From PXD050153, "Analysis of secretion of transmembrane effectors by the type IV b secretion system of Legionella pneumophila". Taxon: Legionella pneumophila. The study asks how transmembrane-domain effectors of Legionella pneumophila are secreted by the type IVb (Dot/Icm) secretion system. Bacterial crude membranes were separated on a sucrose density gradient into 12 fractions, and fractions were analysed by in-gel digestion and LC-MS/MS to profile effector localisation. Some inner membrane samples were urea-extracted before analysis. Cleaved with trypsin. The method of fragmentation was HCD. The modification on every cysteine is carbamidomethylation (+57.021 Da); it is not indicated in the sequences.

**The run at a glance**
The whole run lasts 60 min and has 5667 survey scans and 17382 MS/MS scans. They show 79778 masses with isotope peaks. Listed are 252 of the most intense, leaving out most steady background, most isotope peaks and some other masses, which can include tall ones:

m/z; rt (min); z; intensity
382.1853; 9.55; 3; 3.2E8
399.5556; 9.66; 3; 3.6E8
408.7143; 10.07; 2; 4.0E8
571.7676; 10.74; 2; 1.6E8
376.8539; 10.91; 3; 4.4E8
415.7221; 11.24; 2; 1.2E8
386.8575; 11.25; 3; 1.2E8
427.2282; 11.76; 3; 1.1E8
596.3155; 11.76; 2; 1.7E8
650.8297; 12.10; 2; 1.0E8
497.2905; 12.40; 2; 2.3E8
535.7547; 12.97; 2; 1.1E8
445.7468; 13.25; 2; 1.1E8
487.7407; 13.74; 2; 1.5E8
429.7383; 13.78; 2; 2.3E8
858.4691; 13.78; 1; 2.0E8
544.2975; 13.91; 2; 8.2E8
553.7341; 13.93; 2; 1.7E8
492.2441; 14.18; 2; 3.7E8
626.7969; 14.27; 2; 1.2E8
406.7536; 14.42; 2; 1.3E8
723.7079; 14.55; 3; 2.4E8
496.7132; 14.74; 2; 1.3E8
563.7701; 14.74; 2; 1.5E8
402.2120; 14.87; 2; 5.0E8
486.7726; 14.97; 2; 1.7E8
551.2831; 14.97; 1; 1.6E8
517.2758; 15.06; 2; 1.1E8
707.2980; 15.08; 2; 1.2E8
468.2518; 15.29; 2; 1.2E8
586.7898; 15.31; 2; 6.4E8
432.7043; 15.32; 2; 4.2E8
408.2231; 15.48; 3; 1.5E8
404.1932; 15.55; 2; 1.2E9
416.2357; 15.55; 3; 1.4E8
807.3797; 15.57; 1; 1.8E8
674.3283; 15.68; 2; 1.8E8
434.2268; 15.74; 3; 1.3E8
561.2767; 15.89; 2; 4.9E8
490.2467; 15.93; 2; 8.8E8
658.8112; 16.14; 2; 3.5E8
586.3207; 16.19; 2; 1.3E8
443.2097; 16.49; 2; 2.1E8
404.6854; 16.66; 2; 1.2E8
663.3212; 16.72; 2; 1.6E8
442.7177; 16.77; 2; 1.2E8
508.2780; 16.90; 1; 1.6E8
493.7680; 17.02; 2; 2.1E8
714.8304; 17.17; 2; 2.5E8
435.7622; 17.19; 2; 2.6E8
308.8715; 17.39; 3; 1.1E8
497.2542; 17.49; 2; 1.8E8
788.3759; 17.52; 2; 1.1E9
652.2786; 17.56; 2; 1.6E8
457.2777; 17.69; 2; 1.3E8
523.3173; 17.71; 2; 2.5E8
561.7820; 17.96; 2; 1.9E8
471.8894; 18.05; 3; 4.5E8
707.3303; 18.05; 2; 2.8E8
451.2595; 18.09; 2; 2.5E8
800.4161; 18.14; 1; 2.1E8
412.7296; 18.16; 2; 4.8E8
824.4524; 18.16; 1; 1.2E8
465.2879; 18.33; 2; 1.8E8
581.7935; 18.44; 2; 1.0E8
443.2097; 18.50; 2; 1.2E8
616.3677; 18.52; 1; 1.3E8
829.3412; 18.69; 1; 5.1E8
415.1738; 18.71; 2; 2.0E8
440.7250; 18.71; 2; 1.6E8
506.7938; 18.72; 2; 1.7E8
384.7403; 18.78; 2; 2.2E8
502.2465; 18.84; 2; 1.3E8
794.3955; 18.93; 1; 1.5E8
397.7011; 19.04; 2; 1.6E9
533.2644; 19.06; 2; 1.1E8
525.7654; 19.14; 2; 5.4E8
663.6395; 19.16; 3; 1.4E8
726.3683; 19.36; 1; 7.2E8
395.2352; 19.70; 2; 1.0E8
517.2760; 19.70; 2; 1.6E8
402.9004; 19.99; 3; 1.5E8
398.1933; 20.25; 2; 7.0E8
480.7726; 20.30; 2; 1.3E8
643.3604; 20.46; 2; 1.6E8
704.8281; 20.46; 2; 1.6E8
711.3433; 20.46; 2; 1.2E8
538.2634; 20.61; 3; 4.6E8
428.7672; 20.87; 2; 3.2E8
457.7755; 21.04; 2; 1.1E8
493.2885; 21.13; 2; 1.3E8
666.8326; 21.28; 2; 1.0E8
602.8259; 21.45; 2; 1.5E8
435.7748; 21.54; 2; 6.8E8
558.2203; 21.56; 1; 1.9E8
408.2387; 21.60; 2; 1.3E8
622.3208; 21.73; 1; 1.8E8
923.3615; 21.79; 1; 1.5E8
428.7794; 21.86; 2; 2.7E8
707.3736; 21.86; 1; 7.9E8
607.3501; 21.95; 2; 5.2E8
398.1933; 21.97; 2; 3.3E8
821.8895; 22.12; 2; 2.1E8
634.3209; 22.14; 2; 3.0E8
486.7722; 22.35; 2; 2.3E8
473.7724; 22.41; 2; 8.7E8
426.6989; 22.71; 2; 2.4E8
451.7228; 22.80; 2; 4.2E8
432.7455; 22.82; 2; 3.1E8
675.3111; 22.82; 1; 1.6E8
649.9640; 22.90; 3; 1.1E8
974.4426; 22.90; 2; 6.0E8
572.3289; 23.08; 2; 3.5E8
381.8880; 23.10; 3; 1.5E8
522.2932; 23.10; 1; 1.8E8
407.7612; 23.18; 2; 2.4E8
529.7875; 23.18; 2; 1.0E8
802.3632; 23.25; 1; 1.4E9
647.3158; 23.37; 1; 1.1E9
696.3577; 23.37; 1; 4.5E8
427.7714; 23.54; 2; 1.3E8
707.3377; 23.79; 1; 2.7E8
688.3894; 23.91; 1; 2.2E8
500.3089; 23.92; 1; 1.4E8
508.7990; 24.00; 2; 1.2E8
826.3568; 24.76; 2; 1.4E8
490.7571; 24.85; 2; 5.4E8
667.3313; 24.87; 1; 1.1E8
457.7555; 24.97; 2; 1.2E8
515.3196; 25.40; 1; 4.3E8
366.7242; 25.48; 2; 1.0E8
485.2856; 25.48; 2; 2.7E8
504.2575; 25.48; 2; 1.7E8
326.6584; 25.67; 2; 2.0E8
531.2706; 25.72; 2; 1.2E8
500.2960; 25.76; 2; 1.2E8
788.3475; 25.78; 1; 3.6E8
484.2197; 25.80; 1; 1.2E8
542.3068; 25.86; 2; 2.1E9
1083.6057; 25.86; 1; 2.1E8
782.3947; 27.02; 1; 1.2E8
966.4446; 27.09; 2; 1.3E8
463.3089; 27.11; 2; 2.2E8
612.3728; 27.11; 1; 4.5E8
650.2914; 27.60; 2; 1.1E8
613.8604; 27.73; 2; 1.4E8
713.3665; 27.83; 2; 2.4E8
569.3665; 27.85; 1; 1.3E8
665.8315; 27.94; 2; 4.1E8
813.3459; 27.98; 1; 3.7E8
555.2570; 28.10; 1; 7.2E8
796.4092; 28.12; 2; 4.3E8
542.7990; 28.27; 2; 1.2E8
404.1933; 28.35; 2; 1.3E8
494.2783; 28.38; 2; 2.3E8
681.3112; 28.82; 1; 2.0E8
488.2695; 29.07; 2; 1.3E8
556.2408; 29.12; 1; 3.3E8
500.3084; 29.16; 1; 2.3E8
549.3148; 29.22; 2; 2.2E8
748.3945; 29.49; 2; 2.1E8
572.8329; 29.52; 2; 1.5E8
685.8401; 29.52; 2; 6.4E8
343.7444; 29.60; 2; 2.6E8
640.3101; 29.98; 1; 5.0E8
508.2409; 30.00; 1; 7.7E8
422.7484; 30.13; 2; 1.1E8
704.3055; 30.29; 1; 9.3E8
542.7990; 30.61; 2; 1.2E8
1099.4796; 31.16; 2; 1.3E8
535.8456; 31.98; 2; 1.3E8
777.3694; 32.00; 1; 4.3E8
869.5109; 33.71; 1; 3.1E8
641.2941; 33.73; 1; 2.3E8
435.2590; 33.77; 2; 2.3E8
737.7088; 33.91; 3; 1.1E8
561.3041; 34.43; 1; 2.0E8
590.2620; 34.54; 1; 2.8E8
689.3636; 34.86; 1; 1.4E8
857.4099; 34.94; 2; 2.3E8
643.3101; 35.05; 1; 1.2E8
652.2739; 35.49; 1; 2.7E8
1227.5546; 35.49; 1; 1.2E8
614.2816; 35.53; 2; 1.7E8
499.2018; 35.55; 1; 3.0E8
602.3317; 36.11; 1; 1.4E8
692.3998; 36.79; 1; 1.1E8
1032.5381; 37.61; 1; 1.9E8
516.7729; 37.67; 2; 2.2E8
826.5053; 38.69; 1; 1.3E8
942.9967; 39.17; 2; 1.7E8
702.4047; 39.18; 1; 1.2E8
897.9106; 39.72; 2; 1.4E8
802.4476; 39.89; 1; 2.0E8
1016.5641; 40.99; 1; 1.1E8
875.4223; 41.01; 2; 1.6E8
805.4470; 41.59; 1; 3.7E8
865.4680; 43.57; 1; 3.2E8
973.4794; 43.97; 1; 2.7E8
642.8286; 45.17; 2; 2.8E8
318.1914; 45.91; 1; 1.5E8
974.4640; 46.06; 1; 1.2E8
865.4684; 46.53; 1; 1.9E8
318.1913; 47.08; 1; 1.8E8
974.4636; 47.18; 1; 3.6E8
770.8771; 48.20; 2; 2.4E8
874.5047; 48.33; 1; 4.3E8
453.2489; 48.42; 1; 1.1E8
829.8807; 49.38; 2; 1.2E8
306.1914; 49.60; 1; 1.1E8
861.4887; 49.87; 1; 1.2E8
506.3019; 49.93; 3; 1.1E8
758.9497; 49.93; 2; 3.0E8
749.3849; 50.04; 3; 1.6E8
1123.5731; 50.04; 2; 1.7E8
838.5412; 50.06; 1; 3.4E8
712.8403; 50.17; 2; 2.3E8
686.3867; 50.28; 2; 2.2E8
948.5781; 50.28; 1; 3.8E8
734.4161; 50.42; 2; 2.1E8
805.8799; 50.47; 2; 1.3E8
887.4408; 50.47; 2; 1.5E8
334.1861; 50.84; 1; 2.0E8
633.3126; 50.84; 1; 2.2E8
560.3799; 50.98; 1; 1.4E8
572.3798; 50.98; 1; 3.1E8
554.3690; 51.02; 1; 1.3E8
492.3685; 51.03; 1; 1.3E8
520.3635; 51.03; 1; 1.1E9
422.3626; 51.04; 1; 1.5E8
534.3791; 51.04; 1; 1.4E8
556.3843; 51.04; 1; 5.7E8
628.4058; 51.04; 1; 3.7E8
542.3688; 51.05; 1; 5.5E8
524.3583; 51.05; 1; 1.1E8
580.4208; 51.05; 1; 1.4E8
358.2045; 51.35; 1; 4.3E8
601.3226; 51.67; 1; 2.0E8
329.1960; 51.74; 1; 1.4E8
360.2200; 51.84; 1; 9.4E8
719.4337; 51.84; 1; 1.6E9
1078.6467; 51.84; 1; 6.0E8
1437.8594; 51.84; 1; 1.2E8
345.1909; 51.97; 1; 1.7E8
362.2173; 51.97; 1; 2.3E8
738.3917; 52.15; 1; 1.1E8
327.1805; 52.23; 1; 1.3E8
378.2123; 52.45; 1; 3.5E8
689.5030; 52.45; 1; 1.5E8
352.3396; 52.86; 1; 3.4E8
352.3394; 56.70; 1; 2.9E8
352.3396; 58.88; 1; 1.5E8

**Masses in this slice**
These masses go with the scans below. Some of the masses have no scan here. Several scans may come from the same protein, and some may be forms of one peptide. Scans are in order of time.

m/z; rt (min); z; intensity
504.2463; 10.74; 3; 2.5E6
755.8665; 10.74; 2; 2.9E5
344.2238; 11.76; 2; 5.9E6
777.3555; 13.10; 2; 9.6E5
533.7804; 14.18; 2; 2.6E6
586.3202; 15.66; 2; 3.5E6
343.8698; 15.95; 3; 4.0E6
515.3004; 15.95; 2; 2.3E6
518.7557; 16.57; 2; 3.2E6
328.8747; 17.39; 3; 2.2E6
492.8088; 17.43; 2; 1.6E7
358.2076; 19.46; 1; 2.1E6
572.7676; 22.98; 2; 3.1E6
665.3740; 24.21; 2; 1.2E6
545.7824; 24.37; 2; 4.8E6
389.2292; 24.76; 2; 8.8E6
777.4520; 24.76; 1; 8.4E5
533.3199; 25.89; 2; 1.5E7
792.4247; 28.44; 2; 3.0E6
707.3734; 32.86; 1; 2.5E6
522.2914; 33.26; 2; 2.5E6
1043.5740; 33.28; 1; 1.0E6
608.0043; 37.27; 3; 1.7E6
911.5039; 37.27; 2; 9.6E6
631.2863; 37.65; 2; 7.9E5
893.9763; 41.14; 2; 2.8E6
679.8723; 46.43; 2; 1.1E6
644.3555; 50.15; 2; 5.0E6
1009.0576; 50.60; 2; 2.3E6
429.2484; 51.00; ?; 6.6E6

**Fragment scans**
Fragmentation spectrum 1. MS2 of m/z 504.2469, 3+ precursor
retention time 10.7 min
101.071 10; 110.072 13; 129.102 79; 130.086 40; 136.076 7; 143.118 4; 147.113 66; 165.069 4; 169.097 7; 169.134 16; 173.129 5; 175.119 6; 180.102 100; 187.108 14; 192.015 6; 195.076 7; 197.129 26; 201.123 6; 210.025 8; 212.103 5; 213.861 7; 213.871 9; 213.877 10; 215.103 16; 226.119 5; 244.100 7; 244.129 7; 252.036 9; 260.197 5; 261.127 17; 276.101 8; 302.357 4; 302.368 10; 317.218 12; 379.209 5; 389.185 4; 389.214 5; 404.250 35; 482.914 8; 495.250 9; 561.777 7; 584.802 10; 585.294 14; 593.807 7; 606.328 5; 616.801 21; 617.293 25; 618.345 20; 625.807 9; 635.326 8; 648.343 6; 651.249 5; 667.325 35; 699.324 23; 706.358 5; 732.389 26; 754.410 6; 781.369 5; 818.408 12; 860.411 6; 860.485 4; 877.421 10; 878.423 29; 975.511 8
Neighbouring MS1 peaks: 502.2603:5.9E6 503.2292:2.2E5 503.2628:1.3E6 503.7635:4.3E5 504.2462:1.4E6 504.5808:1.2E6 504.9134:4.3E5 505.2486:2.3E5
Fragment assignments:
m/z 147.113: y(1)
m/z 260.197: y(2)
m/z 317.218: y(3)
m/z 404.250: y(4)
m/z 618.345: y(6)
m/z 732.389: y(7)
m/z 860.485: y(8)
m/z 975.511: y(9)
m/z 561.777: y(10)²⁺
m/z 625.807: y(11)²⁺
m/z 699.324: y(12)²⁺
m/z 261.127: b(2)
m/z 389.185: b(3)
m/z 651.249: b(5)
m/z 129.102: y(1)-H2O
m/z 130.086: y(1)-NH3
m/z 593.807: y(11)-CH4SO²⁺
m/z 616.801: y(11)-H2O²⁺
m/z 617.293: y(11)-NH3²⁺
m/z 667.325: y(12)-CH4SO²⁺
m/z 197.129: b(2)-CH4SO
m/z 482.914: precursor-CH4SO³⁺
m/z 226.119: internal VSG-H2O
m/z 244.129: internal VSG
m/z 101.071: imm. Q
Candidates, best first:
1. LM[Oxidation]QM[Oxidation]DKNDVSGIK	0.99
Protein: Lipoprotein-releasing ABC transporter permease subunit (JBJ86_15185, A0AAN5PLY4)

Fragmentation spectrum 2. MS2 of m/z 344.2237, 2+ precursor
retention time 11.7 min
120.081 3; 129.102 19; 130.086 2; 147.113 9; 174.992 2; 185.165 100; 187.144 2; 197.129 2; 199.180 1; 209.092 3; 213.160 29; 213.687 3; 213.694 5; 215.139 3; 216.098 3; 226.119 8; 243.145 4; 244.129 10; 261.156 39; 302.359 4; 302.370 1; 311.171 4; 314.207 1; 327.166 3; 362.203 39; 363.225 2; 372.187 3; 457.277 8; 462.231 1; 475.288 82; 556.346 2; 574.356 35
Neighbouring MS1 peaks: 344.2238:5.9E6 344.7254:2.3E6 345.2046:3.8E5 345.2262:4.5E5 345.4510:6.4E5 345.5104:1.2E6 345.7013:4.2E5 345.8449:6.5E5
Fragment assignments:
m/z 147.113: y(1)
m/z 475.288: y(5)
m/z 574.356: y(6)
m/z 213.160: b(2)
m/z 129.102: y(1)-H2O
m/z 130.086: y(1)-NH3
m/z 457.277: y(5)-H2O
m/z 556.346: y(6)-H2O
m/z 185.165: a(2)
Candidates, best first:
1. IVAAVSK	0.55
Protein: a variant or close relative of Succinate--CoA ligase [ADP-forming] subunit beta (sucC, Q5X7K6), if the peptide is right

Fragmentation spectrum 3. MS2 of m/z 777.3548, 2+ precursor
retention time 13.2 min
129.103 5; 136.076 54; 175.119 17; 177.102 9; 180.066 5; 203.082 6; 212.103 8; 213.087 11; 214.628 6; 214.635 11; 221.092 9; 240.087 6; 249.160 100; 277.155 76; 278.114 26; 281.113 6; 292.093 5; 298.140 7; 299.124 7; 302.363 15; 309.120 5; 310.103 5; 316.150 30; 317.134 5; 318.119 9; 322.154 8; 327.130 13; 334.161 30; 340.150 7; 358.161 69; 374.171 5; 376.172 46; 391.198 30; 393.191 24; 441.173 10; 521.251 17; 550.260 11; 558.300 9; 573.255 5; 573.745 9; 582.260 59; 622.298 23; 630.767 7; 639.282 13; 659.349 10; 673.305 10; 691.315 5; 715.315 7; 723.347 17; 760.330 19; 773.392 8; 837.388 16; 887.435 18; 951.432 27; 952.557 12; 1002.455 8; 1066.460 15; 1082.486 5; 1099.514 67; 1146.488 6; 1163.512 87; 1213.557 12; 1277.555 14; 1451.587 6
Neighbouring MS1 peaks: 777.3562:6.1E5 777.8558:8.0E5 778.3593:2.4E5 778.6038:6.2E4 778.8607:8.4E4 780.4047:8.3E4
Fragment assignments:
m/z 175.119: y(1)
m/z 322.154: y(2)
m/z 393.191: y(3)
m/z 521.251: y(4)
m/z 622.298: y(5)
m/z 723.347: y(6)
m/z 837.388: y(7)
m/z 951.432: y(8)
m/z 1066.460: y(9)
m/z 1163.512: y(10)
m/z 582.260: y(10)²⁺
m/z 1277.555: y(11)
m/z 639.282: y(11)²⁺
m/z 277.155: b(2)
m/z 391.198: b(3)
m/z 558.300: y(5)-CH4SO
m/z 659.349: y(6)-CH4SO
m/z 773.392: y(7)-CH4SO
m/z 887.435: y(8)-CH4SO
m/z 1002.455: y(9)-CH4SO
m/z 1099.514: y(10)-CH4SO
m/z 1146.488: y(10)-NH3
m/z 550.260: y(10)-CH4SO²⁺
m/z 573.255: y(10)-H2O²⁺
m/z 573.745: y(10)-NH3²⁺
m/z 1213.557: y(11)-CH4SO
m/z 630.767: y(11)-NH3²⁺
m/z 374.171: b(3)-NH3
m/z 249.160: a(2)
m/z 212.103: internal NP
m/z 213.087: internal PD
m/z 278.114: internal YN
m/z 327.130: internal NPD
m/z 441.173: internal NPDN
m/z 136.076: imm. Y
Candidates, best first:
1. LYNPDNNTTQAM[Oxidation]R	0.99
Protein: Aspartyl/glutamyl-tRNA(Asn/Gln) amidotransferase subunit B (gatB, Q5ZUQ6)

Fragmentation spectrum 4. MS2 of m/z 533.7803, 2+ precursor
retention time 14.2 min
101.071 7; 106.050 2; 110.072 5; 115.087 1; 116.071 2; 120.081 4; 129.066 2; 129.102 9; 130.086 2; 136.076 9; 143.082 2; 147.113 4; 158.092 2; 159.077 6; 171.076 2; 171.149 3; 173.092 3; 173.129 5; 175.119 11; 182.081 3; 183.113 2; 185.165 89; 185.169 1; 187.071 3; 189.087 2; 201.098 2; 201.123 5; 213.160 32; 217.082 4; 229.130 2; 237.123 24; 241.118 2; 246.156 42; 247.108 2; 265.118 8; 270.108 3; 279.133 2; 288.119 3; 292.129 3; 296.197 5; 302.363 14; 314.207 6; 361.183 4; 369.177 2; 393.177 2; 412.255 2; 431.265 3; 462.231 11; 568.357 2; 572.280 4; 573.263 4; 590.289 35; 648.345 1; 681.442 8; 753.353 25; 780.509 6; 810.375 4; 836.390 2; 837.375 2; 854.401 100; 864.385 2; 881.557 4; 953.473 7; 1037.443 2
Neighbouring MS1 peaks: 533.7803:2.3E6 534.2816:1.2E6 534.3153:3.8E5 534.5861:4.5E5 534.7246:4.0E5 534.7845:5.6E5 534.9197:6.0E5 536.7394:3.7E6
Fragment assignments:
m/z 175.119: y(1)
m/z 246.156: y(2)
m/z 361.183: y(3)
m/z 462.231: y(4)
m/z 590.289: y(5)
m/z 753.353: y(6)
m/z 854.401: y(7)
m/z 953.473: y(8)
m/z 213.160: b(2)
m/z 314.207: b(3)
m/z 158.092: y(1)-NH3
m/z 229.130: y(2)-NH3
m/z 572.280: y(5)-H2O
m/z 573.263: y(5)-NH3
m/z 836.390: y(7)-H2O
m/z 837.375: y(7)-NH3
m/z 296.197: b(3)-H2O
m/z 185.165: a(2)
m/z 159.077: internal DA-CO
m/z 173.129: internal VT-CO
m/z 183.113: internal VT-H2O
m/z 187.071: internal DA
m/z 189.087: internal TD-CO
m/z 201.123: internal VT
m/z 217.082: internal TD
m/z 237.123: internal TY-CO
m/z 247.108: internal TY-H2O
m/z 265.118: internal TY
m/z 270.108: internal TDA-H2O
m/z 288.119: internal TDA
m/z 292.129: internal YQ
m/z 393.177: internal TYQ
m/z 101.071: imm. Q
m/z 136.076: imm. Y
Candidates, best first:
1. LVTYQTDAR	0.99
Protein: Succinate--CoA ligase [ADP-forming] subunit beta (sucC, Q5X7K6)

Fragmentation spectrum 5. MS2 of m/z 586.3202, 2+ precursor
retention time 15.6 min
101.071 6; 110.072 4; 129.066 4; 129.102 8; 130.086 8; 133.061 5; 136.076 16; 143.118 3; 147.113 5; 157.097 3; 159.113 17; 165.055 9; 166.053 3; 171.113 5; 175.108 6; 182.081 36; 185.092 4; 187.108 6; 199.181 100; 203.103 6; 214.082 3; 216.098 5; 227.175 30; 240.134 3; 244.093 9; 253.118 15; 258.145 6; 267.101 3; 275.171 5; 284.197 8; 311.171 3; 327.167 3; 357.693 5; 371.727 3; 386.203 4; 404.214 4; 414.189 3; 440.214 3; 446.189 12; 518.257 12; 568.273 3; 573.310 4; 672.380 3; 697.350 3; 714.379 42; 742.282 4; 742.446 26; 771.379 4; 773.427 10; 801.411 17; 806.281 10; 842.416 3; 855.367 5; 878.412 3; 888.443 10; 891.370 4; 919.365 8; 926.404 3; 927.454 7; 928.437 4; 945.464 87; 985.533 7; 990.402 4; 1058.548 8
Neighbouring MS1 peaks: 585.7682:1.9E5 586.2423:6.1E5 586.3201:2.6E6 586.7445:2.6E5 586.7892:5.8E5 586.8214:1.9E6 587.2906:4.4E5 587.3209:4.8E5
Fragment assignments:
m/z 147.113: y(1)
m/z 275.171: y(2)
m/z 404.214: y(3)
m/z 518.257: y(4)
m/z 714.379: y(6)
m/z 357.693: y(6)²⁺
m/z 801.411: y(7)
m/z 888.443: y(8)
m/z 945.464: y(9)
m/z 1058.548: y(10)
m/z 227.175: b(2)
m/z 284.197: b(3)
m/z 129.102: y(1)-H2O
m/z 130.086: y(1)-NH3
m/z 258.145: y(2)-NH3
m/z 386.203: y(3)-H2O
m/z 697.350: y(6)-NH3
m/z 927.454: y(9)-H2O
m/z 928.437: y(9)-NH3
m/z 199.181: a(2)
m/z 143.118: internal LG-CO
m/z 157.097: internal SP-CO
m/z 171.113: internal LG
m/z 185.092: internal SP
m/z 216.098: internal NE-CO
m/z 244.093: internal NE
m/z 311.171: internal PVN
m/z 440.214: internal PVNE
m/z 568.273: internal PVNEQ
m/z 101.071: imm. Q
Candidates, best first:
1. LLGSSPVNEQK	0.99
Protein: DUF1189 domain-containing protein (JBJ86_13235, A0AAN5PJ16)

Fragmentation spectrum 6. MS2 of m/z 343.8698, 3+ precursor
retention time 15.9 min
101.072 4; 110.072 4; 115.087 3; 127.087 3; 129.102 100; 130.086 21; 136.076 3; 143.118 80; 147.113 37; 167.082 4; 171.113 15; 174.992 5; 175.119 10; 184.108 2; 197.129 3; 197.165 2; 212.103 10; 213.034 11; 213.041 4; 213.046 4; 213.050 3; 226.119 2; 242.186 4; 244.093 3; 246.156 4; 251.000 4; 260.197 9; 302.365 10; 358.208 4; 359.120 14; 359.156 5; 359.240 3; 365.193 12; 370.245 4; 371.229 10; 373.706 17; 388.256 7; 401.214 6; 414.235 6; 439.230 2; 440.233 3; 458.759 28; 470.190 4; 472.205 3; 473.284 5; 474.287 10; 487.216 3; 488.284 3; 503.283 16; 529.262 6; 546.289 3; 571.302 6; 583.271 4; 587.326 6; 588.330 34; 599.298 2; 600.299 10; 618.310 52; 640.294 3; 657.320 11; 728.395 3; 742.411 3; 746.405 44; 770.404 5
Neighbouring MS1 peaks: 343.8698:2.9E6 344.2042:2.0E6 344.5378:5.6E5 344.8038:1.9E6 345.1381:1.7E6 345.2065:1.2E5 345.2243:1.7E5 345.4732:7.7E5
Fragment assignments:
m/z 147.113: y(1)
m/z 260.197: y(2)
m/z 388.256: y(3)
m/z 503.283: y(4)
m/z 618.310: y(5)
m/z 746.405: y(6)
m/z 373.706: y(6)²⁺
m/z 458.759: y(8)²⁺
m/z 171.113: b(2)
m/z 770.404: b(7)
m/z 129.102: y(1)-H2O
m/z 130.086: y(1)-NH3
m/z 242.186: y(2)-H2O
m/z 370.245: y(3)-H2O
m/z 371.229: y(3)-NH3
m/z 600.299: y(5)-H2O
m/z 728.395: y(6)-H2O
m/z 365.193: y(6)-NH3²⁺
m/z 143.118: a(2)
m/z 742.411: a(7)
m/z 244.093: internal DQ
m/z 359.120: internal DDQ
m/z 359.156: internal KDD
m/z 414.235: internal GLKD
m/z 472.205: internal DDQI
m/z 487.216: internal KDDQ
m/z 101.072: imm. Q
Candidates, best first:
1. LGLKDDQIK	0.99
Protein: Succinate--CoA ligase [ADP-forming] subunit beta (sucC, Q5X7K6)

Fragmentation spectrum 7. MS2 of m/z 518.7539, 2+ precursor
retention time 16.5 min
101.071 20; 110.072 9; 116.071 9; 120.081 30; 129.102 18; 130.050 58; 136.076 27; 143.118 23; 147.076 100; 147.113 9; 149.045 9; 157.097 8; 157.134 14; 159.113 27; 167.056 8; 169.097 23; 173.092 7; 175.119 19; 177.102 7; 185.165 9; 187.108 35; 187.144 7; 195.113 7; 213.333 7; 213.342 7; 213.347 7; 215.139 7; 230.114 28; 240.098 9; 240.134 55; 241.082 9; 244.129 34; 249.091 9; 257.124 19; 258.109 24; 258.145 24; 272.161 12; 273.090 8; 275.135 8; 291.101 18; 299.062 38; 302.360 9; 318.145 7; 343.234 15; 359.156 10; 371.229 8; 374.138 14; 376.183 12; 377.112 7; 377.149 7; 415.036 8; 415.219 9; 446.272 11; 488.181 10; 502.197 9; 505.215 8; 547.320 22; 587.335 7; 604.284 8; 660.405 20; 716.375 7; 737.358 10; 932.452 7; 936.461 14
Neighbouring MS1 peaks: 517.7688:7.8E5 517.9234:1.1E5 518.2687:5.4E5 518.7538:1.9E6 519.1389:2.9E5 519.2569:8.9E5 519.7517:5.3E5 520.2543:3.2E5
Fragment assignments:
m/z 175.119: y(1)
m/z 446.272: y(4)
m/z 547.320: y(5)
m/z 660.405: y(6)
m/z 377.112: b(3)
Candidates, best first:
1. NDM[Oxidation]LTTGIR	0.50
Protein: Efflux RND transporter permease subunit (JBJ86_13820, A0AAN5PIV8), if the peptide is right

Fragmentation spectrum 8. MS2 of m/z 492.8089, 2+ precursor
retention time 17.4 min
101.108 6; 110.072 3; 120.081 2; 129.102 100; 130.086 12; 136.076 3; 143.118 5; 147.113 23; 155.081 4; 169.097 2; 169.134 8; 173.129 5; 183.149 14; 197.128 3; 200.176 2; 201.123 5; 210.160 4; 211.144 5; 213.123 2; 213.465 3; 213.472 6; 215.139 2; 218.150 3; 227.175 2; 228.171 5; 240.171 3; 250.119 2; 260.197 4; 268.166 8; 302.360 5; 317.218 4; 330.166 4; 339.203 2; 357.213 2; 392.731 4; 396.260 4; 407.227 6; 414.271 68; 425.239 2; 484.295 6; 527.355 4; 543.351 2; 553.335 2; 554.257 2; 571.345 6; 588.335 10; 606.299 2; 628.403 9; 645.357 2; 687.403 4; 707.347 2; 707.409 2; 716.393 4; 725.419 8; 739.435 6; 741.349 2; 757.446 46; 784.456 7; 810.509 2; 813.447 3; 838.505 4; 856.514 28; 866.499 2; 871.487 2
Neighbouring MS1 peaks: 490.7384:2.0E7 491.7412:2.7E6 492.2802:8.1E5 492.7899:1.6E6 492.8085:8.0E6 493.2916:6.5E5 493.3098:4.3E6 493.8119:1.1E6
Fragment assignments:
m/z 147.113: y(1)
m/z 260.197: y(2)
m/z 317.218: y(3)
m/z 414.271: y(4)
m/z 527.355: y(5)
m/z 628.403: y(6)
m/z 757.446: y(7)
m/z 856.514: y(8)
m/z 228.171: b(2)
m/z 357.213: b(3)
m/z 571.345: b(5)
m/z 725.419: b(7)
m/z 838.505: b(8)
m/z 129.102: y(1)-H2O
m/z 130.086: y(1)-NH3
m/z 396.260: y(4)-H2O
m/z 739.435: y(7)-H2O
m/z 210.160: b(2)-H2O
m/z 211.144: b(2)-NH3
m/z 339.203: b(3)-H2O
m/z 553.335: b(5)-H2O
m/z 707.409: b(7)-H2O
m/z 101.108: a(1)
m/z 200.176: a(2)
m/z 543.351: a(5)
m/z 810.509: a(8)
m/z 484.295: precursor-NH3²⁺
m/z 155.081: internal PG
m/z 197.128: internal TI-H2O
m/z 215.139: internal TI
m/z 268.166: internal IPG
m/z 330.166: internal VET
Candidates, best first:
1. KVETIPGIK	0.99
Protein: Lipoprotein-releasing ABC transporter permease subunit (JBJ86_15185, A0AAN5PLY4)

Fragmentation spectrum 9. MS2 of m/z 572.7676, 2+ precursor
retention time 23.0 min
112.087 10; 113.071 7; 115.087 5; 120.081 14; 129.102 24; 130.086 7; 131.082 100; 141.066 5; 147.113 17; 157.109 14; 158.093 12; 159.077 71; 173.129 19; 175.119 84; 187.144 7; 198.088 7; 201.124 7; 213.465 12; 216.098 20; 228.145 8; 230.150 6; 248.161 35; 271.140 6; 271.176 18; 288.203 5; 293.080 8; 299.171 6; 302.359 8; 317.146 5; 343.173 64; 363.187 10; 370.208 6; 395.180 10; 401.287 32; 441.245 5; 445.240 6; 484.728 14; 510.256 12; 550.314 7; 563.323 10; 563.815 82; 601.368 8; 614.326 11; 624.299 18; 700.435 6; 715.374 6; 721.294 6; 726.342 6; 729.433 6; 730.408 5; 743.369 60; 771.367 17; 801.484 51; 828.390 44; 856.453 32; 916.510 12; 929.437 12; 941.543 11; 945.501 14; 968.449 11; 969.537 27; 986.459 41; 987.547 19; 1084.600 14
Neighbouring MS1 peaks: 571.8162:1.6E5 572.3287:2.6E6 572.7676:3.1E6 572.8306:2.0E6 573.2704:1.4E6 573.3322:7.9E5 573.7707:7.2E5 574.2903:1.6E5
Fragment assignments:
m/z 147.113: y(1)
m/z 248.161: y(2)
m/z 363.187: y(3)
m/z 510.256: y(4)
m/z 624.299: y(5)
m/z 771.367: y(6)
m/z 828.390: y(7)
m/z 929.437: y(8)
m/z 986.459: y(9)
m/z 159.077: b(2)
m/z 216.098: b(3)
m/z 317.146: b(4)
m/z 129.102: y(1)-H2O
m/z 130.086: y(1)-NH3
m/z 230.150: y(2)-H2O
m/z 968.449: y(9)-H2O
m/z 484.728: y(9)-H2O²⁺
m/z 141.066: b(2)-H2O
m/z 198.088: b(3)-H2O
m/z 131.082: a(2)
m/z 120.081: imm. F
Candidates, best first:
1. SAGTGFNFDTK	0.99
Protein: Lipoprotein-releasing ABC transporter permease subunit (JBJ86_15185, A0AAN5PLY4)

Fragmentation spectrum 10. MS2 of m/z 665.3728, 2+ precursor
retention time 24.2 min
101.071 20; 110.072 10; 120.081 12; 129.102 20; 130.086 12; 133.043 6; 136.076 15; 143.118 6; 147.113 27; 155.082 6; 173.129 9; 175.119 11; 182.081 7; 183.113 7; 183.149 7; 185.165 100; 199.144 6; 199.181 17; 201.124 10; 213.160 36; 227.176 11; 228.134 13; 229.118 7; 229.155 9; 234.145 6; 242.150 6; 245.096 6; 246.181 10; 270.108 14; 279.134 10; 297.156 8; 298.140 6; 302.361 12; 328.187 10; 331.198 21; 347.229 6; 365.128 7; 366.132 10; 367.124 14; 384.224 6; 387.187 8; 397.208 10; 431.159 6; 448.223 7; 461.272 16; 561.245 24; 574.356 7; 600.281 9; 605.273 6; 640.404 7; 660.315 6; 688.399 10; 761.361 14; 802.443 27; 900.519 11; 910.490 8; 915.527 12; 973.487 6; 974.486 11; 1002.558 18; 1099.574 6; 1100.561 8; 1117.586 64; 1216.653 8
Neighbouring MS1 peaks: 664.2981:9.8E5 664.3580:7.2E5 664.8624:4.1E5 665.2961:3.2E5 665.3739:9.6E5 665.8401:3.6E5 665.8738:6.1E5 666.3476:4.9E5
Fragment assignments:
m/z 147.113: y(1)
m/z 246.181: y(2)
m/z 347.229: y(3)
m/z 461.272: y(4)
m/z 574.356: y(5)
m/z 688.399: y(6)
m/z 802.443: y(7)
m/z 915.527: y(8)
m/z 1002.558: y(9)
m/z 1117.586: y(10)
m/z 1216.653: y(11)
m/z 213.160: b(2)
m/z 328.187: b(3)
m/z 129.102: y(1)-H2O
m/z 130.086: y(1)-NH3
m/z 229.155: y(2)-NH3
m/z 1099.574: y(10)-H2O
m/z 1100.561: y(10)-NH3
m/z 397.208: b(4)-H2O
m/z 185.165: a(2)
m/z 173.129: internal SL-CO
m/z 183.113: internal SL-H2O
m/z 201.124: internal SL
m/z 228.134: internal LN
Candidates, best first:
1. IVDSLNNINTVK	0.99
Protein: ABC transporter ATP-binding protein (C3928_11405, A0A2S6EWZ9)

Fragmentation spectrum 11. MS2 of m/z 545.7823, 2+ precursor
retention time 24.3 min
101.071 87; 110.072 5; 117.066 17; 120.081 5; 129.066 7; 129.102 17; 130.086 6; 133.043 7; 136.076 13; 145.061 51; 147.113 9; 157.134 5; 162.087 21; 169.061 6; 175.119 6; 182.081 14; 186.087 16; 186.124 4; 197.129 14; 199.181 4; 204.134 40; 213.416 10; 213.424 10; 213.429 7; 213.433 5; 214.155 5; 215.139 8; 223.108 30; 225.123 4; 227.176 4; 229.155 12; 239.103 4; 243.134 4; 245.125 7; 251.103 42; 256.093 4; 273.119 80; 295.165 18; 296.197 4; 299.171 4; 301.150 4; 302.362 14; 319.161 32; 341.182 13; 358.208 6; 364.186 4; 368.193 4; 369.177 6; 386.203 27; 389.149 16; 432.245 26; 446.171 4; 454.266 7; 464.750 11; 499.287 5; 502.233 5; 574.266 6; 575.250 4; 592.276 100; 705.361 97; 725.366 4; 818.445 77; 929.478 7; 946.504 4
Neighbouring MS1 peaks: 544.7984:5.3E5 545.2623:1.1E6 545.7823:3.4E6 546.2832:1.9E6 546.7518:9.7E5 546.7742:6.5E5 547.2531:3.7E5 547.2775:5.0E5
Fragment assignments:
m/z 147.113: y(1)
m/z 204.134: y(2)
m/z 319.161: y(3)
m/z 432.245: y(4)
m/z 592.276: y(5)
m/z 705.361: y(6)
m/z 818.445: y(7)
m/z 946.504: y(8)
m/z 145.061: b(2)
m/z 273.119: b(3)
m/z 386.203: b(4)
m/z 499.287: b(5)
m/z 129.102: y(1)-H2O
m/z 130.086: y(1)-NH3
m/z 186.124: y(2)-H2O
m/z 301.150: y(3)-H2O
m/z 574.266: y(5)-H2O
m/z 575.250: y(5)-NH3
m/z 929.478: y(8)-NH3
m/z 464.750: y(8)-H2O²⁺
m/z 256.093: b(3)-NH3
m/z 368.193: b(4)-H2O
m/z 369.177: b(4)-NH3
m/z 117.066: a(2)
m/z 245.125: a(3)
m/z 358.208: a(4)
m/z 186.087: internal GQ
m/z 199.181: internal LI-CO
m/z 227.176: internal LI
m/z 299.171: internal GQL
m/z 389.149: internal CLD
m/z 446.171: internal CLDG
m/z 502.233: internal ICLD
m/z 101.071: imm. Q
m/z 133.043: imm. C(cam)
Candidates, best first:
1. SGQLICLDGK	0.99
Protein: Succinate--CoA ligase [ADP-forming] subunit beta (sucC, Q5X7K6)

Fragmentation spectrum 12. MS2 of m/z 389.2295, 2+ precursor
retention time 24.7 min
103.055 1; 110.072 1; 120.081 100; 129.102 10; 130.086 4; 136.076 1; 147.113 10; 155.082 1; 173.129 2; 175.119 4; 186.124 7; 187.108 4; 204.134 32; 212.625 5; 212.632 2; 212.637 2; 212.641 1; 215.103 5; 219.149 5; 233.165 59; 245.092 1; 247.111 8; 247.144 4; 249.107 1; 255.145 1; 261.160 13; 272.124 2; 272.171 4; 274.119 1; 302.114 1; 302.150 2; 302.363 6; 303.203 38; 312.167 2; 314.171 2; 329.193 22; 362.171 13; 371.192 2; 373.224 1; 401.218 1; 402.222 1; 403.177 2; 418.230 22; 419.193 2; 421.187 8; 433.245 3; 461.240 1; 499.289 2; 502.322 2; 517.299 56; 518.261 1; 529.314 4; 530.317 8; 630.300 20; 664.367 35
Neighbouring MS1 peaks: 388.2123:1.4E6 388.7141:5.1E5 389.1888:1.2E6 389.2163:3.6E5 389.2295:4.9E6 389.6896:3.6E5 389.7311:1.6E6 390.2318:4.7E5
Fragment assignments:
m/z 147.113: y(1)
m/z 204.134: y(2)
m/z 303.203: y(3)
m/z 418.230: y(4)
m/z 517.299: y(5)
m/z 664.367: y(6)
m/z 261.160: b(2)
m/z 129.102: y(1)-H2O
m/z 130.086: y(1)-NH3
m/z 186.124: y(2)-H2O
m/z 187.108: y(2)-NH3
m/z 499.289: y(5)-H2O
m/z 233.165: a(2)
m/z 215.103: internal VD
m/z 219.149: internal FV-CO
m/z 247.144: internal FV
m/z 272.124: internal DVG
m/z 314.171: internal VDV
m/z 362.171: internal FVD
m/z 371.192: internal VDVG
m/z 461.240: internal FVDV
m/z 120.081: imm. F
Candidates, best first:
1. LFVDVGK	0.99
Protein: DUF1189 domain-containing protein (JBJ86_13235, A0AAN5PJ16)

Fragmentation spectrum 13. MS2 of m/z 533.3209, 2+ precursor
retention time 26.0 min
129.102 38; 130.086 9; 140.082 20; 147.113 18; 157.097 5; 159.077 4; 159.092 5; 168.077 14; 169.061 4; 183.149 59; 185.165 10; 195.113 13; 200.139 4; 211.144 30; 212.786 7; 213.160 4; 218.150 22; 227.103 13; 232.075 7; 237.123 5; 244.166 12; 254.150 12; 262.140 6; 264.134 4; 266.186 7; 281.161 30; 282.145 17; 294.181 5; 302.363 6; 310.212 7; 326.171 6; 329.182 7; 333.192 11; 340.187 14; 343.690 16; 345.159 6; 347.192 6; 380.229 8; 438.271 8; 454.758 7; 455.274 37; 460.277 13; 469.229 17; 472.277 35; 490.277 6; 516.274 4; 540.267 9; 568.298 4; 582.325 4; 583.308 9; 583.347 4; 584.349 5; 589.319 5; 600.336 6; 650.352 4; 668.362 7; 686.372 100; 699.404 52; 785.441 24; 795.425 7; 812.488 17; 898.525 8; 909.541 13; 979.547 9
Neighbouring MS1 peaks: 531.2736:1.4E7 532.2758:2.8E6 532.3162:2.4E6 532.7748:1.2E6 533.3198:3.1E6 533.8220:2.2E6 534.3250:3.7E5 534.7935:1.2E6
Fragment assignments:
m/z 147.113: y(1)
m/z 262.140: y(2)
m/z 472.277: y(4)
m/z 600.336: y(5)
m/z 699.404: y(6)
m/z 812.488: y(7)
m/z 909.541: y(8)
m/z 455.274: y(8)²⁺
m/z 157.097: b(2)
m/z 254.150: b(3)
m/z 130.086: y(1)-NH3
m/z 582.325: y(5)-H2O
m/z 583.308: y(5)-NH3
m/z 129.102: a(2)
m/z 310.212: internal VPI
m/z 326.171: internal PLD
m/z 438.271: internal PIVQ
Candidates, best first:
1. GVPIVQPLDK	0.99
Protein: DUF1189 domain-containing protein (JBJ86_13235, A0AAN5PJ16)

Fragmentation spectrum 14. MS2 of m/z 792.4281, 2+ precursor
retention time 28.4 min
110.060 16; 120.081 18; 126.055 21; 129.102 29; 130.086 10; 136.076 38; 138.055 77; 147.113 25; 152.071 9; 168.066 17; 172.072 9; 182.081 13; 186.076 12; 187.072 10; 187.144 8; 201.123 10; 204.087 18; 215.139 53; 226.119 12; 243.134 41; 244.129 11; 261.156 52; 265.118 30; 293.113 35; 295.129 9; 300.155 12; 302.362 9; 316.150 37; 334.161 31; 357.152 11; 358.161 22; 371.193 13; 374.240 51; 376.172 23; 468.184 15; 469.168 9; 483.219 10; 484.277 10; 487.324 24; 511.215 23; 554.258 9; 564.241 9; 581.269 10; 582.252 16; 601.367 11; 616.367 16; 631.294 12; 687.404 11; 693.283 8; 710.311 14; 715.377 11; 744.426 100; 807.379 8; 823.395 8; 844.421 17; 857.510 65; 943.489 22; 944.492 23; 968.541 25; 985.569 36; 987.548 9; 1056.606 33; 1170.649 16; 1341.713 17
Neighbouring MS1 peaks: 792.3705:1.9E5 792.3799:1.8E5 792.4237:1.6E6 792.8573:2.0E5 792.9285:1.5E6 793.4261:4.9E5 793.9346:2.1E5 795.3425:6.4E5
Fragment assignments:
m/z 147.113: y(1)
m/z 261.156: y(2)
m/z 374.240: y(3)
m/z 487.324: y(4)
m/z 616.367: y(5)
m/z 687.404: y(6)
m/z 744.426: y(7)
m/z 857.510: y(8)
m/z 985.569: y(9)
m/z 1056.606: y(10)
m/z 1170.649: y(11)
m/z 1341.713: y(13)
m/z 243.134: b(2)
m/z 300.155: b(3)
m/z 129.102: y(1)-H2O
m/z 130.086: y(1)-NH3
m/z 244.129: y(2)-NH3
m/z 968.541: y(9)-NH3
m/z 484.277: y(9)-H2O²⁺
m/z 511.215: b(5)-NH3
m/z 581.269: b(6)-H2O
m/z 582.252: b(6)-NH3
m/z 710.311: b(7)-NH3
m/z 823.395: b(8)-NH3
m/z 215.139: a(2)
m/z 172.072: internal GN
m/z 187.072: internal EG
m/z 357.152: internal GNNA
m/z 371.193: internal LGAE
Candidates, best first:
1. LEGNNAQLGAEILNK	0.99
Protein: Succinate--CoA ligase [ADP-forming] subunit beta (sucC, Q5X7K6)

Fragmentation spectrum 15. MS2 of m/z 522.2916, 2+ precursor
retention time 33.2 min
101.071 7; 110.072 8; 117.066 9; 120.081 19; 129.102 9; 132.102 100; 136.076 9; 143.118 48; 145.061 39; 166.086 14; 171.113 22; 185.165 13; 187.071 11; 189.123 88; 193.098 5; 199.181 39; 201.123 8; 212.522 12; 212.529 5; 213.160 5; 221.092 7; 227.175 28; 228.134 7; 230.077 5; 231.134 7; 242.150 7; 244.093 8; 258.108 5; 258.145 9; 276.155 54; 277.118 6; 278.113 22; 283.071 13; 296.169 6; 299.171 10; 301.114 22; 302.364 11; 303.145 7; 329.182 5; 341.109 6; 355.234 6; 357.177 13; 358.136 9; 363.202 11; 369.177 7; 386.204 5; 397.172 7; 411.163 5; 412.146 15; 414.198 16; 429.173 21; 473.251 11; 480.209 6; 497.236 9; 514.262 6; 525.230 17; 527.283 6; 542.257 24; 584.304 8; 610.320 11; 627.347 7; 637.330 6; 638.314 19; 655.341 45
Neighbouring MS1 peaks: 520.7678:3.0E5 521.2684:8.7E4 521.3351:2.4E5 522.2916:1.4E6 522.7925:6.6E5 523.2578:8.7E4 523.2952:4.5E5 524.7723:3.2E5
Fragment assignments:
m/z 132.102: y(1)
m/z 189.123: y(2)
m/z 276.155: y(3)
m/z 227.175: b(2)
m/z 355.234: b(3)
m/z 584.304: b(5)
m/z 655.341: b(6)
m/z 171.113: y(2)-H2O
m/z 258.145: y(3)-H2O
m/z 637.330: b(6)-H2O
m/z 638.314: b(6)-NH3
m/z 199.181: a(2)
m/z 627.347: a(6)
m/z 299.171: internal NAI
m/z 301.114: internal DNA
m/z 329.182: internal AISG
m/z 357.177: internal IQD
m/z 358.136: internal QDN
m/z 386.204: internal NAIS
m/z 414.198: internal DNAI
m/z 429.173: internal QDNA
m/z 101.071: imm. Q
Candidates, best first:
1. IIQDNAISGL	0.99
Protein: DUF1189 domain-containing protein (JBJ86_13235, A0AAN5PJ16)

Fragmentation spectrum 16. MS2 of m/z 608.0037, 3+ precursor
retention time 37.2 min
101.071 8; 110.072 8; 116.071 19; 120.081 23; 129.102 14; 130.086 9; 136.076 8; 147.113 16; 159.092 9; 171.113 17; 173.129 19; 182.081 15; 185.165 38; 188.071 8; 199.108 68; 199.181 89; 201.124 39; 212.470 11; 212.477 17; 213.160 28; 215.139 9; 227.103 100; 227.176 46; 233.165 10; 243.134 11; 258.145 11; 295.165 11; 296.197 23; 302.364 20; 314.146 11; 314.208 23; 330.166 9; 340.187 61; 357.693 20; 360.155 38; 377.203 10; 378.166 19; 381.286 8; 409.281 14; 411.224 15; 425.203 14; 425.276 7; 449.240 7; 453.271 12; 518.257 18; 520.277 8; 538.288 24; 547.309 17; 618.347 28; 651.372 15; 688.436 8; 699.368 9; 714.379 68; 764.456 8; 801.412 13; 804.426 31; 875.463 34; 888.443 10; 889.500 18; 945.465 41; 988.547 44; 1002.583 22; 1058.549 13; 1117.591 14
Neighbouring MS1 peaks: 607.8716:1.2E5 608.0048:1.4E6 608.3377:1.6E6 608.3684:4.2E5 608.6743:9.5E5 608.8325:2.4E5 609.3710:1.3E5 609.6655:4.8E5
Against scan 5, this peptide measures about 650.36 Da heavier. Recurring here: scan 5's y(1), y(4), y(6), y(6)²⁺, y(7), y(8), y(9) and y(10).
Fragment assignments:
m/z 147.113: y(1)
m/z 518.257: y(4)
m/z 714.379: y(6)
m/z 357.693: y(6)²⁺
m/z 801.412: y(7)
m/z 888.443: y(8)
m/z 945.465: y(9)
m/z 1058.549: y(10)
m/z 699.368: y(13)²⁺
m/z 227.176: b(2)
m/z 425.276: b(4)
m/z 651.372: b(6)
m/z 764.456: b(7)
m/z 129.102: y(1)-H2O
m/z 130.086: y(1)-NH3
m/z 258.145: y(2)-NH3
m/z 199.181: a(2)
m/z 340.187: internal PEL
m/z 425.203: internal PTPE
m/z 453.271: internal PELL
m/z 538.288: internal PTPEL
m/z 101.071: imm. Q
Candidates, best first:
1. LLPTPELLGSSPVNEQK	0.99
Protein: DUF1189 domain-containing protein (JBJ86_13235, A0AAN5PJ16)

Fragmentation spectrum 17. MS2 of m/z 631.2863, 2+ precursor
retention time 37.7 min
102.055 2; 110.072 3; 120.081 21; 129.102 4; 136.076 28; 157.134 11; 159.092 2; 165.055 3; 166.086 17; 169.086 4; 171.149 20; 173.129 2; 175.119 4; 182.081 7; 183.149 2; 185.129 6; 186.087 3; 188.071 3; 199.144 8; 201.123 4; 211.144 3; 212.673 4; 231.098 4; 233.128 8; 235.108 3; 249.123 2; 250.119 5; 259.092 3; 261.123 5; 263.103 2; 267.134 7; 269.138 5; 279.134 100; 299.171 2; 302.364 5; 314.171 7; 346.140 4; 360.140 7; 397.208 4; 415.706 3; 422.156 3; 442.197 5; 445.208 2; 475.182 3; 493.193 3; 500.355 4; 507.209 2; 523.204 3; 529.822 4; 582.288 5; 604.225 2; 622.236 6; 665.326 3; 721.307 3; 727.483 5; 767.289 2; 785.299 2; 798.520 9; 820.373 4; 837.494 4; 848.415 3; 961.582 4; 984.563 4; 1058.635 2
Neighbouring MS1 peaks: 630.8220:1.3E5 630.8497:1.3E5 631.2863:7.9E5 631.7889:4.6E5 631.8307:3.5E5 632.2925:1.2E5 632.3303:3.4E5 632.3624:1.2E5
Fragment assignments:
m/z 182.081: y(1)
m/z 279.134: y(2)
m/z 442.197: y(3)
m/z 199.144: b(2)
m/z 314.171: b(3)
m/z 820.373: b(7)
m/z 261.123: y(2)-H2O
m/z 171.149: a(2)
m/z 231.098: internal TE
m/z 235.108: internal DF-CO
m/z 249.123: internal FT
m/z 259.092: internal EE
m/z 263.103: internal DF
m/z 360.140: internal TEE
m/z 422.156: internal EEY
m/z 493.193: internal DFTE
m/z 507.209: internal FTEE
m/z 523.204: internal TEEY
m/z 102.055: imm. E
m/z 120.081: imm. F
m/z 136.076: imm. Y
Candidates, best first:
1. VVDFTEEYPY	0.99
Protein: DUF1189 domain-containing protein (JBJ86_13235, A0AAN5PJ16)

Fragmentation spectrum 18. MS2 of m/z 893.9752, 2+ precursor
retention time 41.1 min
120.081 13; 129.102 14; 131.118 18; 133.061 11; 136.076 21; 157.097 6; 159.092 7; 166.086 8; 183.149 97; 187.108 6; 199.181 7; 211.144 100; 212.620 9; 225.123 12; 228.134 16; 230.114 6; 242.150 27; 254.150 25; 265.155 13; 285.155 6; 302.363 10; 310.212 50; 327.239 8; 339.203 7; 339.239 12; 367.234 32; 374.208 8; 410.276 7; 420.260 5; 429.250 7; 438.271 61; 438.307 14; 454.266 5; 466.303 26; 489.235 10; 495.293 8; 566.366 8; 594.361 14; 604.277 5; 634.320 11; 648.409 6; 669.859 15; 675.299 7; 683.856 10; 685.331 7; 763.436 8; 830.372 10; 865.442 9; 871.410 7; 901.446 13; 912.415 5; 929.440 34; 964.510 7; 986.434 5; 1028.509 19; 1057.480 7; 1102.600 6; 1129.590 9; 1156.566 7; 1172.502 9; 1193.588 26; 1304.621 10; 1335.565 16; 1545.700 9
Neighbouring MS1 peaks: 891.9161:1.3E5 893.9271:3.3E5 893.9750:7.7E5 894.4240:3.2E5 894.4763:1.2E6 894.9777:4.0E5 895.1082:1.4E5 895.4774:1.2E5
Compared with scan 13, the neutral mass is about 721.31 Da heavier. Shared peaks include that scan's b(2) and b(3). Moved by the same mass: scan 13's y(4) to 1193.588 (y(10) here).
Fragment assignments:
m/z 166.086: y(1)
m/z 265.155: y(2)
m/z 1193.588: y(10)
m/z 157.097: b(2)
m/z 254.150: b(3)
m/z 367.234: b(4)
m/z 466.303: b(5)
m/z 594.361: b(6)
m/z 1129.590: y(10)-CH4SO
m/z 1304.621: y(11)-NH3
m/z 129.102: a(2)
m/z 339.239: a(4)
m/z 438.307: a(5)
m/z 566.366: a(6)
m/z 120.081: imm. F
Candidates, best first:
1. GVPIVQPLDKDM[Oxidation]NVVF	0.90
Protein: DUF1189 domain-containing protein (JBJ86_13235, A0AAN5PJ16)

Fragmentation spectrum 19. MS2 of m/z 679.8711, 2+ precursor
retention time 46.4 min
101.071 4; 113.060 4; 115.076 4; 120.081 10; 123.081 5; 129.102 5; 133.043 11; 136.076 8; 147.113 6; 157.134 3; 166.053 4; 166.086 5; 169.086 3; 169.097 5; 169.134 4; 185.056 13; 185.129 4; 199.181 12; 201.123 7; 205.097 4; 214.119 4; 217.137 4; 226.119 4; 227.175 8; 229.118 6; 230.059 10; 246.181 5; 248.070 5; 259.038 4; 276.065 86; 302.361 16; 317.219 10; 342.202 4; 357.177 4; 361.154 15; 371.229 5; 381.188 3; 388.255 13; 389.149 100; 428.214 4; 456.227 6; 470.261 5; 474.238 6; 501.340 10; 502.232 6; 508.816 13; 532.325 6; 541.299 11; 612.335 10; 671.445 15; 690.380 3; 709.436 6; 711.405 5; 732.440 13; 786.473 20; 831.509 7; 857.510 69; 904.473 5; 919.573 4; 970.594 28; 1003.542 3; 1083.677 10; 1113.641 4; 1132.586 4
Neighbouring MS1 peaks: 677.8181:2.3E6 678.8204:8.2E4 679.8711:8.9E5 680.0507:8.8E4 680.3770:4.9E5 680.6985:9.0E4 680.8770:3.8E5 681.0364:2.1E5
Fragment assignments:
m/z 147.113: y(1)
m/z 246.181: y(2)
m/z 317.219: y(3)
m/z 388.255: y(4)
m/z 501.340: y(5)
m/z 671.445: y(7)
m/z 786.473: y(8)
m/z 857.510: y(9)
m/z 970.594: y(10)
m/z 1083.677: y(11)
m/z 276.065: b(2)
m/z 389.149: b(3)
m/z 502.232: b(4)
m/z 129.102: y(1)-H2O
m/z 371.229: y(4)-NH3
m/z 133.043: a(1)
m/z 248.070: a(2)
m/z 361.154: a(3)
m/z 474.238: a(4)
m/z 157.134: internal IA-CO
m/z 185.129: internal IA
m/z 199.181: internal LI-CO
m/z 201.123: internal DL-CO
m/z 227.175: internal LI
m/z 229.118: internal DL
m/z 342.202: internal DLI
m/z 357.177: internal IADG
Candidates, best first:
1. CDLIADGILAAVK	0.99
Protein: Succinate--CoA ligase [ADP-forming] subunit beta (sucC, Q5X7K6)

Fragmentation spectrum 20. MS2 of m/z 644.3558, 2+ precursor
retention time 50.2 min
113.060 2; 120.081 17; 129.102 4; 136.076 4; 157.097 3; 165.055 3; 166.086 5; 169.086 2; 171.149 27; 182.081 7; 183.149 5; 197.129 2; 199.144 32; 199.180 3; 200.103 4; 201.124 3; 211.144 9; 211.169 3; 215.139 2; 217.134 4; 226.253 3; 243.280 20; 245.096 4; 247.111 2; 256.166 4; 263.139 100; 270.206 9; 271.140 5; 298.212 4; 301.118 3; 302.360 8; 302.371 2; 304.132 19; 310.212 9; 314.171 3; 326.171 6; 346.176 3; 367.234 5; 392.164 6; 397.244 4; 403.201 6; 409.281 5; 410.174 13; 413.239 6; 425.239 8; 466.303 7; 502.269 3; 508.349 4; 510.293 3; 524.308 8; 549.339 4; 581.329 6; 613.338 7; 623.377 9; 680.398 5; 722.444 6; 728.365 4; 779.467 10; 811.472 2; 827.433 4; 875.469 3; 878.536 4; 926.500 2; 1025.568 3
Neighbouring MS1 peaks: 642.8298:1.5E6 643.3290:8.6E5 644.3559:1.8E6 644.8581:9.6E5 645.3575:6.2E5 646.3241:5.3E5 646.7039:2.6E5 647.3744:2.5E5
Fragment assignments:
m/z 166.086: y(1)
m/z 263.139: y(2)
m/z 410.174: y(3)
m/z 875.469: y(8)
m/z 199.144: b(2)
m/z 298.212: b(3)
m/z 413.239: b(4)
m/z 510.293: b(5)
m/z 623.377: b(6)
m/z 722.444: b(7)
m/z 779.467: b(8)
m/z 878.536: b(9)
m/z 1025.568: b(10)
m/z 346.176: y(3)-CH4SO
m/z 392.164: y(3)-H2O
m/z 502.269: y(5)-CH4SO
m/z 811.472: y(8)-CH4SO
m/z 926.500: y(9)-CH4SO
m/z 171.149: a(2)
m/z 129.102: internal VG-CO
m/z 157.097: internal VG
m/z 183.149: internal PL-CO
m/z 211.144: internal PL
m/z 245.096: internal M[Oxidation]P
m/z 247.111: internal VM[Oxidation]
m/z 256.166: internal VGV
m/z 304.132: internal GVM[Oxidation]
m/z 310.212: internal PLV
m/z 314.171: internal VVD
m/z 326.171: internal DPL
m/z 367.234: internal PLVG
m/z 403.201: internal VGVM[Oxidation]
m/z 425.239: internal VDPL
m/z 466.303: internal PLVGV
m/z 613.338: internal PLVGVM[Oxidation]
m/z 120.081: imm. F
Candidates, best first:
1. VVVDPLVGVM[Oxidation]PF	0.99
Protein: Succinate--CoA ligase [ADP-forming] subunit beta (sucC, Q5X7K6)

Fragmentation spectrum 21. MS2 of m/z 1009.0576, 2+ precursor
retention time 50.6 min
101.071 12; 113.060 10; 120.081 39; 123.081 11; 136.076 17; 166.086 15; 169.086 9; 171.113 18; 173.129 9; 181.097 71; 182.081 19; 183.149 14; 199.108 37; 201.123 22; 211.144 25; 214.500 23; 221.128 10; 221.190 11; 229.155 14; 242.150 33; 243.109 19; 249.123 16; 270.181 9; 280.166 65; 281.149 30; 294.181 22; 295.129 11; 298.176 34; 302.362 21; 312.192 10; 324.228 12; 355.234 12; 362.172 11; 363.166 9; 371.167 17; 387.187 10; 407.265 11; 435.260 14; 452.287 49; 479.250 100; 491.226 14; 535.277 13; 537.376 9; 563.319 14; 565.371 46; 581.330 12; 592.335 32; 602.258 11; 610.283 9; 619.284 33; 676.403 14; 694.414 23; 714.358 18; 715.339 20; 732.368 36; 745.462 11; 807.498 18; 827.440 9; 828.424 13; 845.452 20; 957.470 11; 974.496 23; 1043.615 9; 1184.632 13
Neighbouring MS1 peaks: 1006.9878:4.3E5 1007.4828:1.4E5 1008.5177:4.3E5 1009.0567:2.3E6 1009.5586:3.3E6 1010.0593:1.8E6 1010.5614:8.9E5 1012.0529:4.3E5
Fragment assignments:
m/z 182.081: y(1)
m/z 281.149: y(2)
m/z 479.250: y(4)
m/z 592.335: y(5)
m/z 1043.615: y(9)
m/z 249.123: b(2)
m/z 363.166: b(3)
m/z 491.226: b(4)
m/z 619.284: b(5)
m/z 732.368: b(6)
m/z 845.452: b(7)
m/z 974.496: b(8)
m/z 1184.632: b(10)
m/z 602.258: b(5)-NH3
m/z 714.358: b(6)-H2O
m/z 715.339: b(6)-NH3
m/z 827.440: b(7)-H2O
m/z 828.424: b(7)-NH3
m/z 957.470: b(8)-NH3
m/z 221.128: a(2)
m/z 280.166: internal PTV-H2O
m/z 294.181: internal LPT-H2O
m/z 298.176: internal PTV
m/z 312.192: internal LPT
m/z 324.228: internal PLL
m/z 355.234: internal QII
m/z 371.167: internal NQQ
m/z 452.287: internal PLLQ
m/z 565.371: internal PLLQL
m/z 101.071: imm. Q
m/z 120.081: imm. F
m/z 136.076: imm. Y
Candidates, best first:
1. TFNQQIIEPLLQLPTVY	0.99
Protein: DUF1189 domain-containing protein (JBJ86_13235, A0AAN5PJ16)

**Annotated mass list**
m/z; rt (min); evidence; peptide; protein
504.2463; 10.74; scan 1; LM[Oxidation]QM[Oxidation]DKNDVSGIK; Lipoprotein-releasing ABC transporter permease subunit (A0AAN5PLY4)
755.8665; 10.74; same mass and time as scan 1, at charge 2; LM[Oxidation]QM[Oxidation]DKNDVSGIK; Lipoprotein-releasing ABC transporter permease subunit (A0AAN5PLY4)
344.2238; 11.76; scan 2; IVAAVSK (uncertain); a variant or close relative of sucC, if the peptide is right
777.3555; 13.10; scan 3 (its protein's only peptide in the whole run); LYNPDNNTTQAM[Oxidation]R; gatB (rests on one peptide)
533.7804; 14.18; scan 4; LVTYQTDAR; sucC
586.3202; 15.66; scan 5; LLGSSPVNEQK; DUF1189 domain-containing protein (A0AAN5PJ16)
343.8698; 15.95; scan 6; LGLKDDQIK; sucC
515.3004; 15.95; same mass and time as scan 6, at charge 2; LGLKDDQIK; sucC
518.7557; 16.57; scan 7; NDM[Oxidation]LTTGIR (uncertain); Efflux RND transporter permease subunit (A0AAN5PIV8), if the peptide is right
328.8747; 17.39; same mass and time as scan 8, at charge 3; KVETIPGIK; Lipoprotein-releasing ABC transporter permease subunit (A0AAN5PLY4)
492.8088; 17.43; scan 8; KVETIPGIK; Lipoprotein-releasing ABC transporter permease subunit (A0AAN5PLY4)
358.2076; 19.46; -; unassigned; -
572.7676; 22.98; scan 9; SAGTGFNFDTK; Lipoprotein-releasing ABC transporter permease subunit (A0AAN5PLY4)
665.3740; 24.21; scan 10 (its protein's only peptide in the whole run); IVDSLNNINTVK; ABC transporter ATP-binding protein (A0A2S6EWZ9) (rests on one peptide)
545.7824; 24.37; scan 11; SGQLICLDGK; sucC
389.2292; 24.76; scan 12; LFVDVGK; DUF1189 domain-containing protein (A0AAN5PJ16)
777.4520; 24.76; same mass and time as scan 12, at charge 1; LFVDVGK; DUF1189 domain-containing protein (A0AAN5PJ16)
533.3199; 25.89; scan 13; GVPIVQPLDK; DUF1189 domain-containing protein (A0AAN5PJ16)
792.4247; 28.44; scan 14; LEGNNAQLGAEILNK; sucC
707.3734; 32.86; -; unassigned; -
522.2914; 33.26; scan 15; IIQDNAISGL; DUF1189 domain-containing protein (A0AAN5PJ16)
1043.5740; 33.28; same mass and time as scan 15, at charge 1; IIQDNAISGL; DUF1189 domain-containing protein (A0AAN5PJ16)
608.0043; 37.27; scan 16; LLPTPELLGSSPVNEQK; DUF1189 domain-containing protein (A0AAN5PJ16)
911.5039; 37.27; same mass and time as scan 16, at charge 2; LLPTPELLGSSPVNEQK; DUF1189 domain-containing protein (A0AAN5PJ16)
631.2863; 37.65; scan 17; VVDFTEEYPY; DUF1189 domain-containing protein (A0AAN5PJ16)
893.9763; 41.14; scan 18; GVPIVQPLDKDM[Oxidation]NVVF; DUF1189 domain-containing protein (A0AAN5PJ16)
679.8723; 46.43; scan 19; CDLIADGILAAVK; sucC
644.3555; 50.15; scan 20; VVVDPLVGVM[Oxidation]PF; sucC
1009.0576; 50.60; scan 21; TFNQQIIEPLLQLPTVY; DUF1189 domain-containing protein (A0AAN5PJ16)
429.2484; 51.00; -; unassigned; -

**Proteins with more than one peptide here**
- Scans 1, 8 and 9: 3 peptides of Lipoprotein-releasing ABC transporter permease subunit (JBJ86_15185, A0AAN5PLY4). These scans cover residues 120-128, 228-238 and 250-262 of its 451 residues.
- Scans 4, 6, 11, 14, 19 and 20: 6 peptides of Succinate--CoA ligase [ADP-forming] subunit beta (sucC, Q5X7K6). These scans cover residues 81-89, 147-158, 167-175, 206-215, 325-337 and 349-363 of its 387 residues. Scan 2 may belong here too.
- Scans 5, 12, 13, 15, 16, 17, 18 and 21: 8 peptides of DUF1189 domain-containing protein (JBJ86_13235, A0AAN5PJ16). These scans cover residues 45-51, 83-99, 132-141, 154-186 and 191-200 of its 305 residues.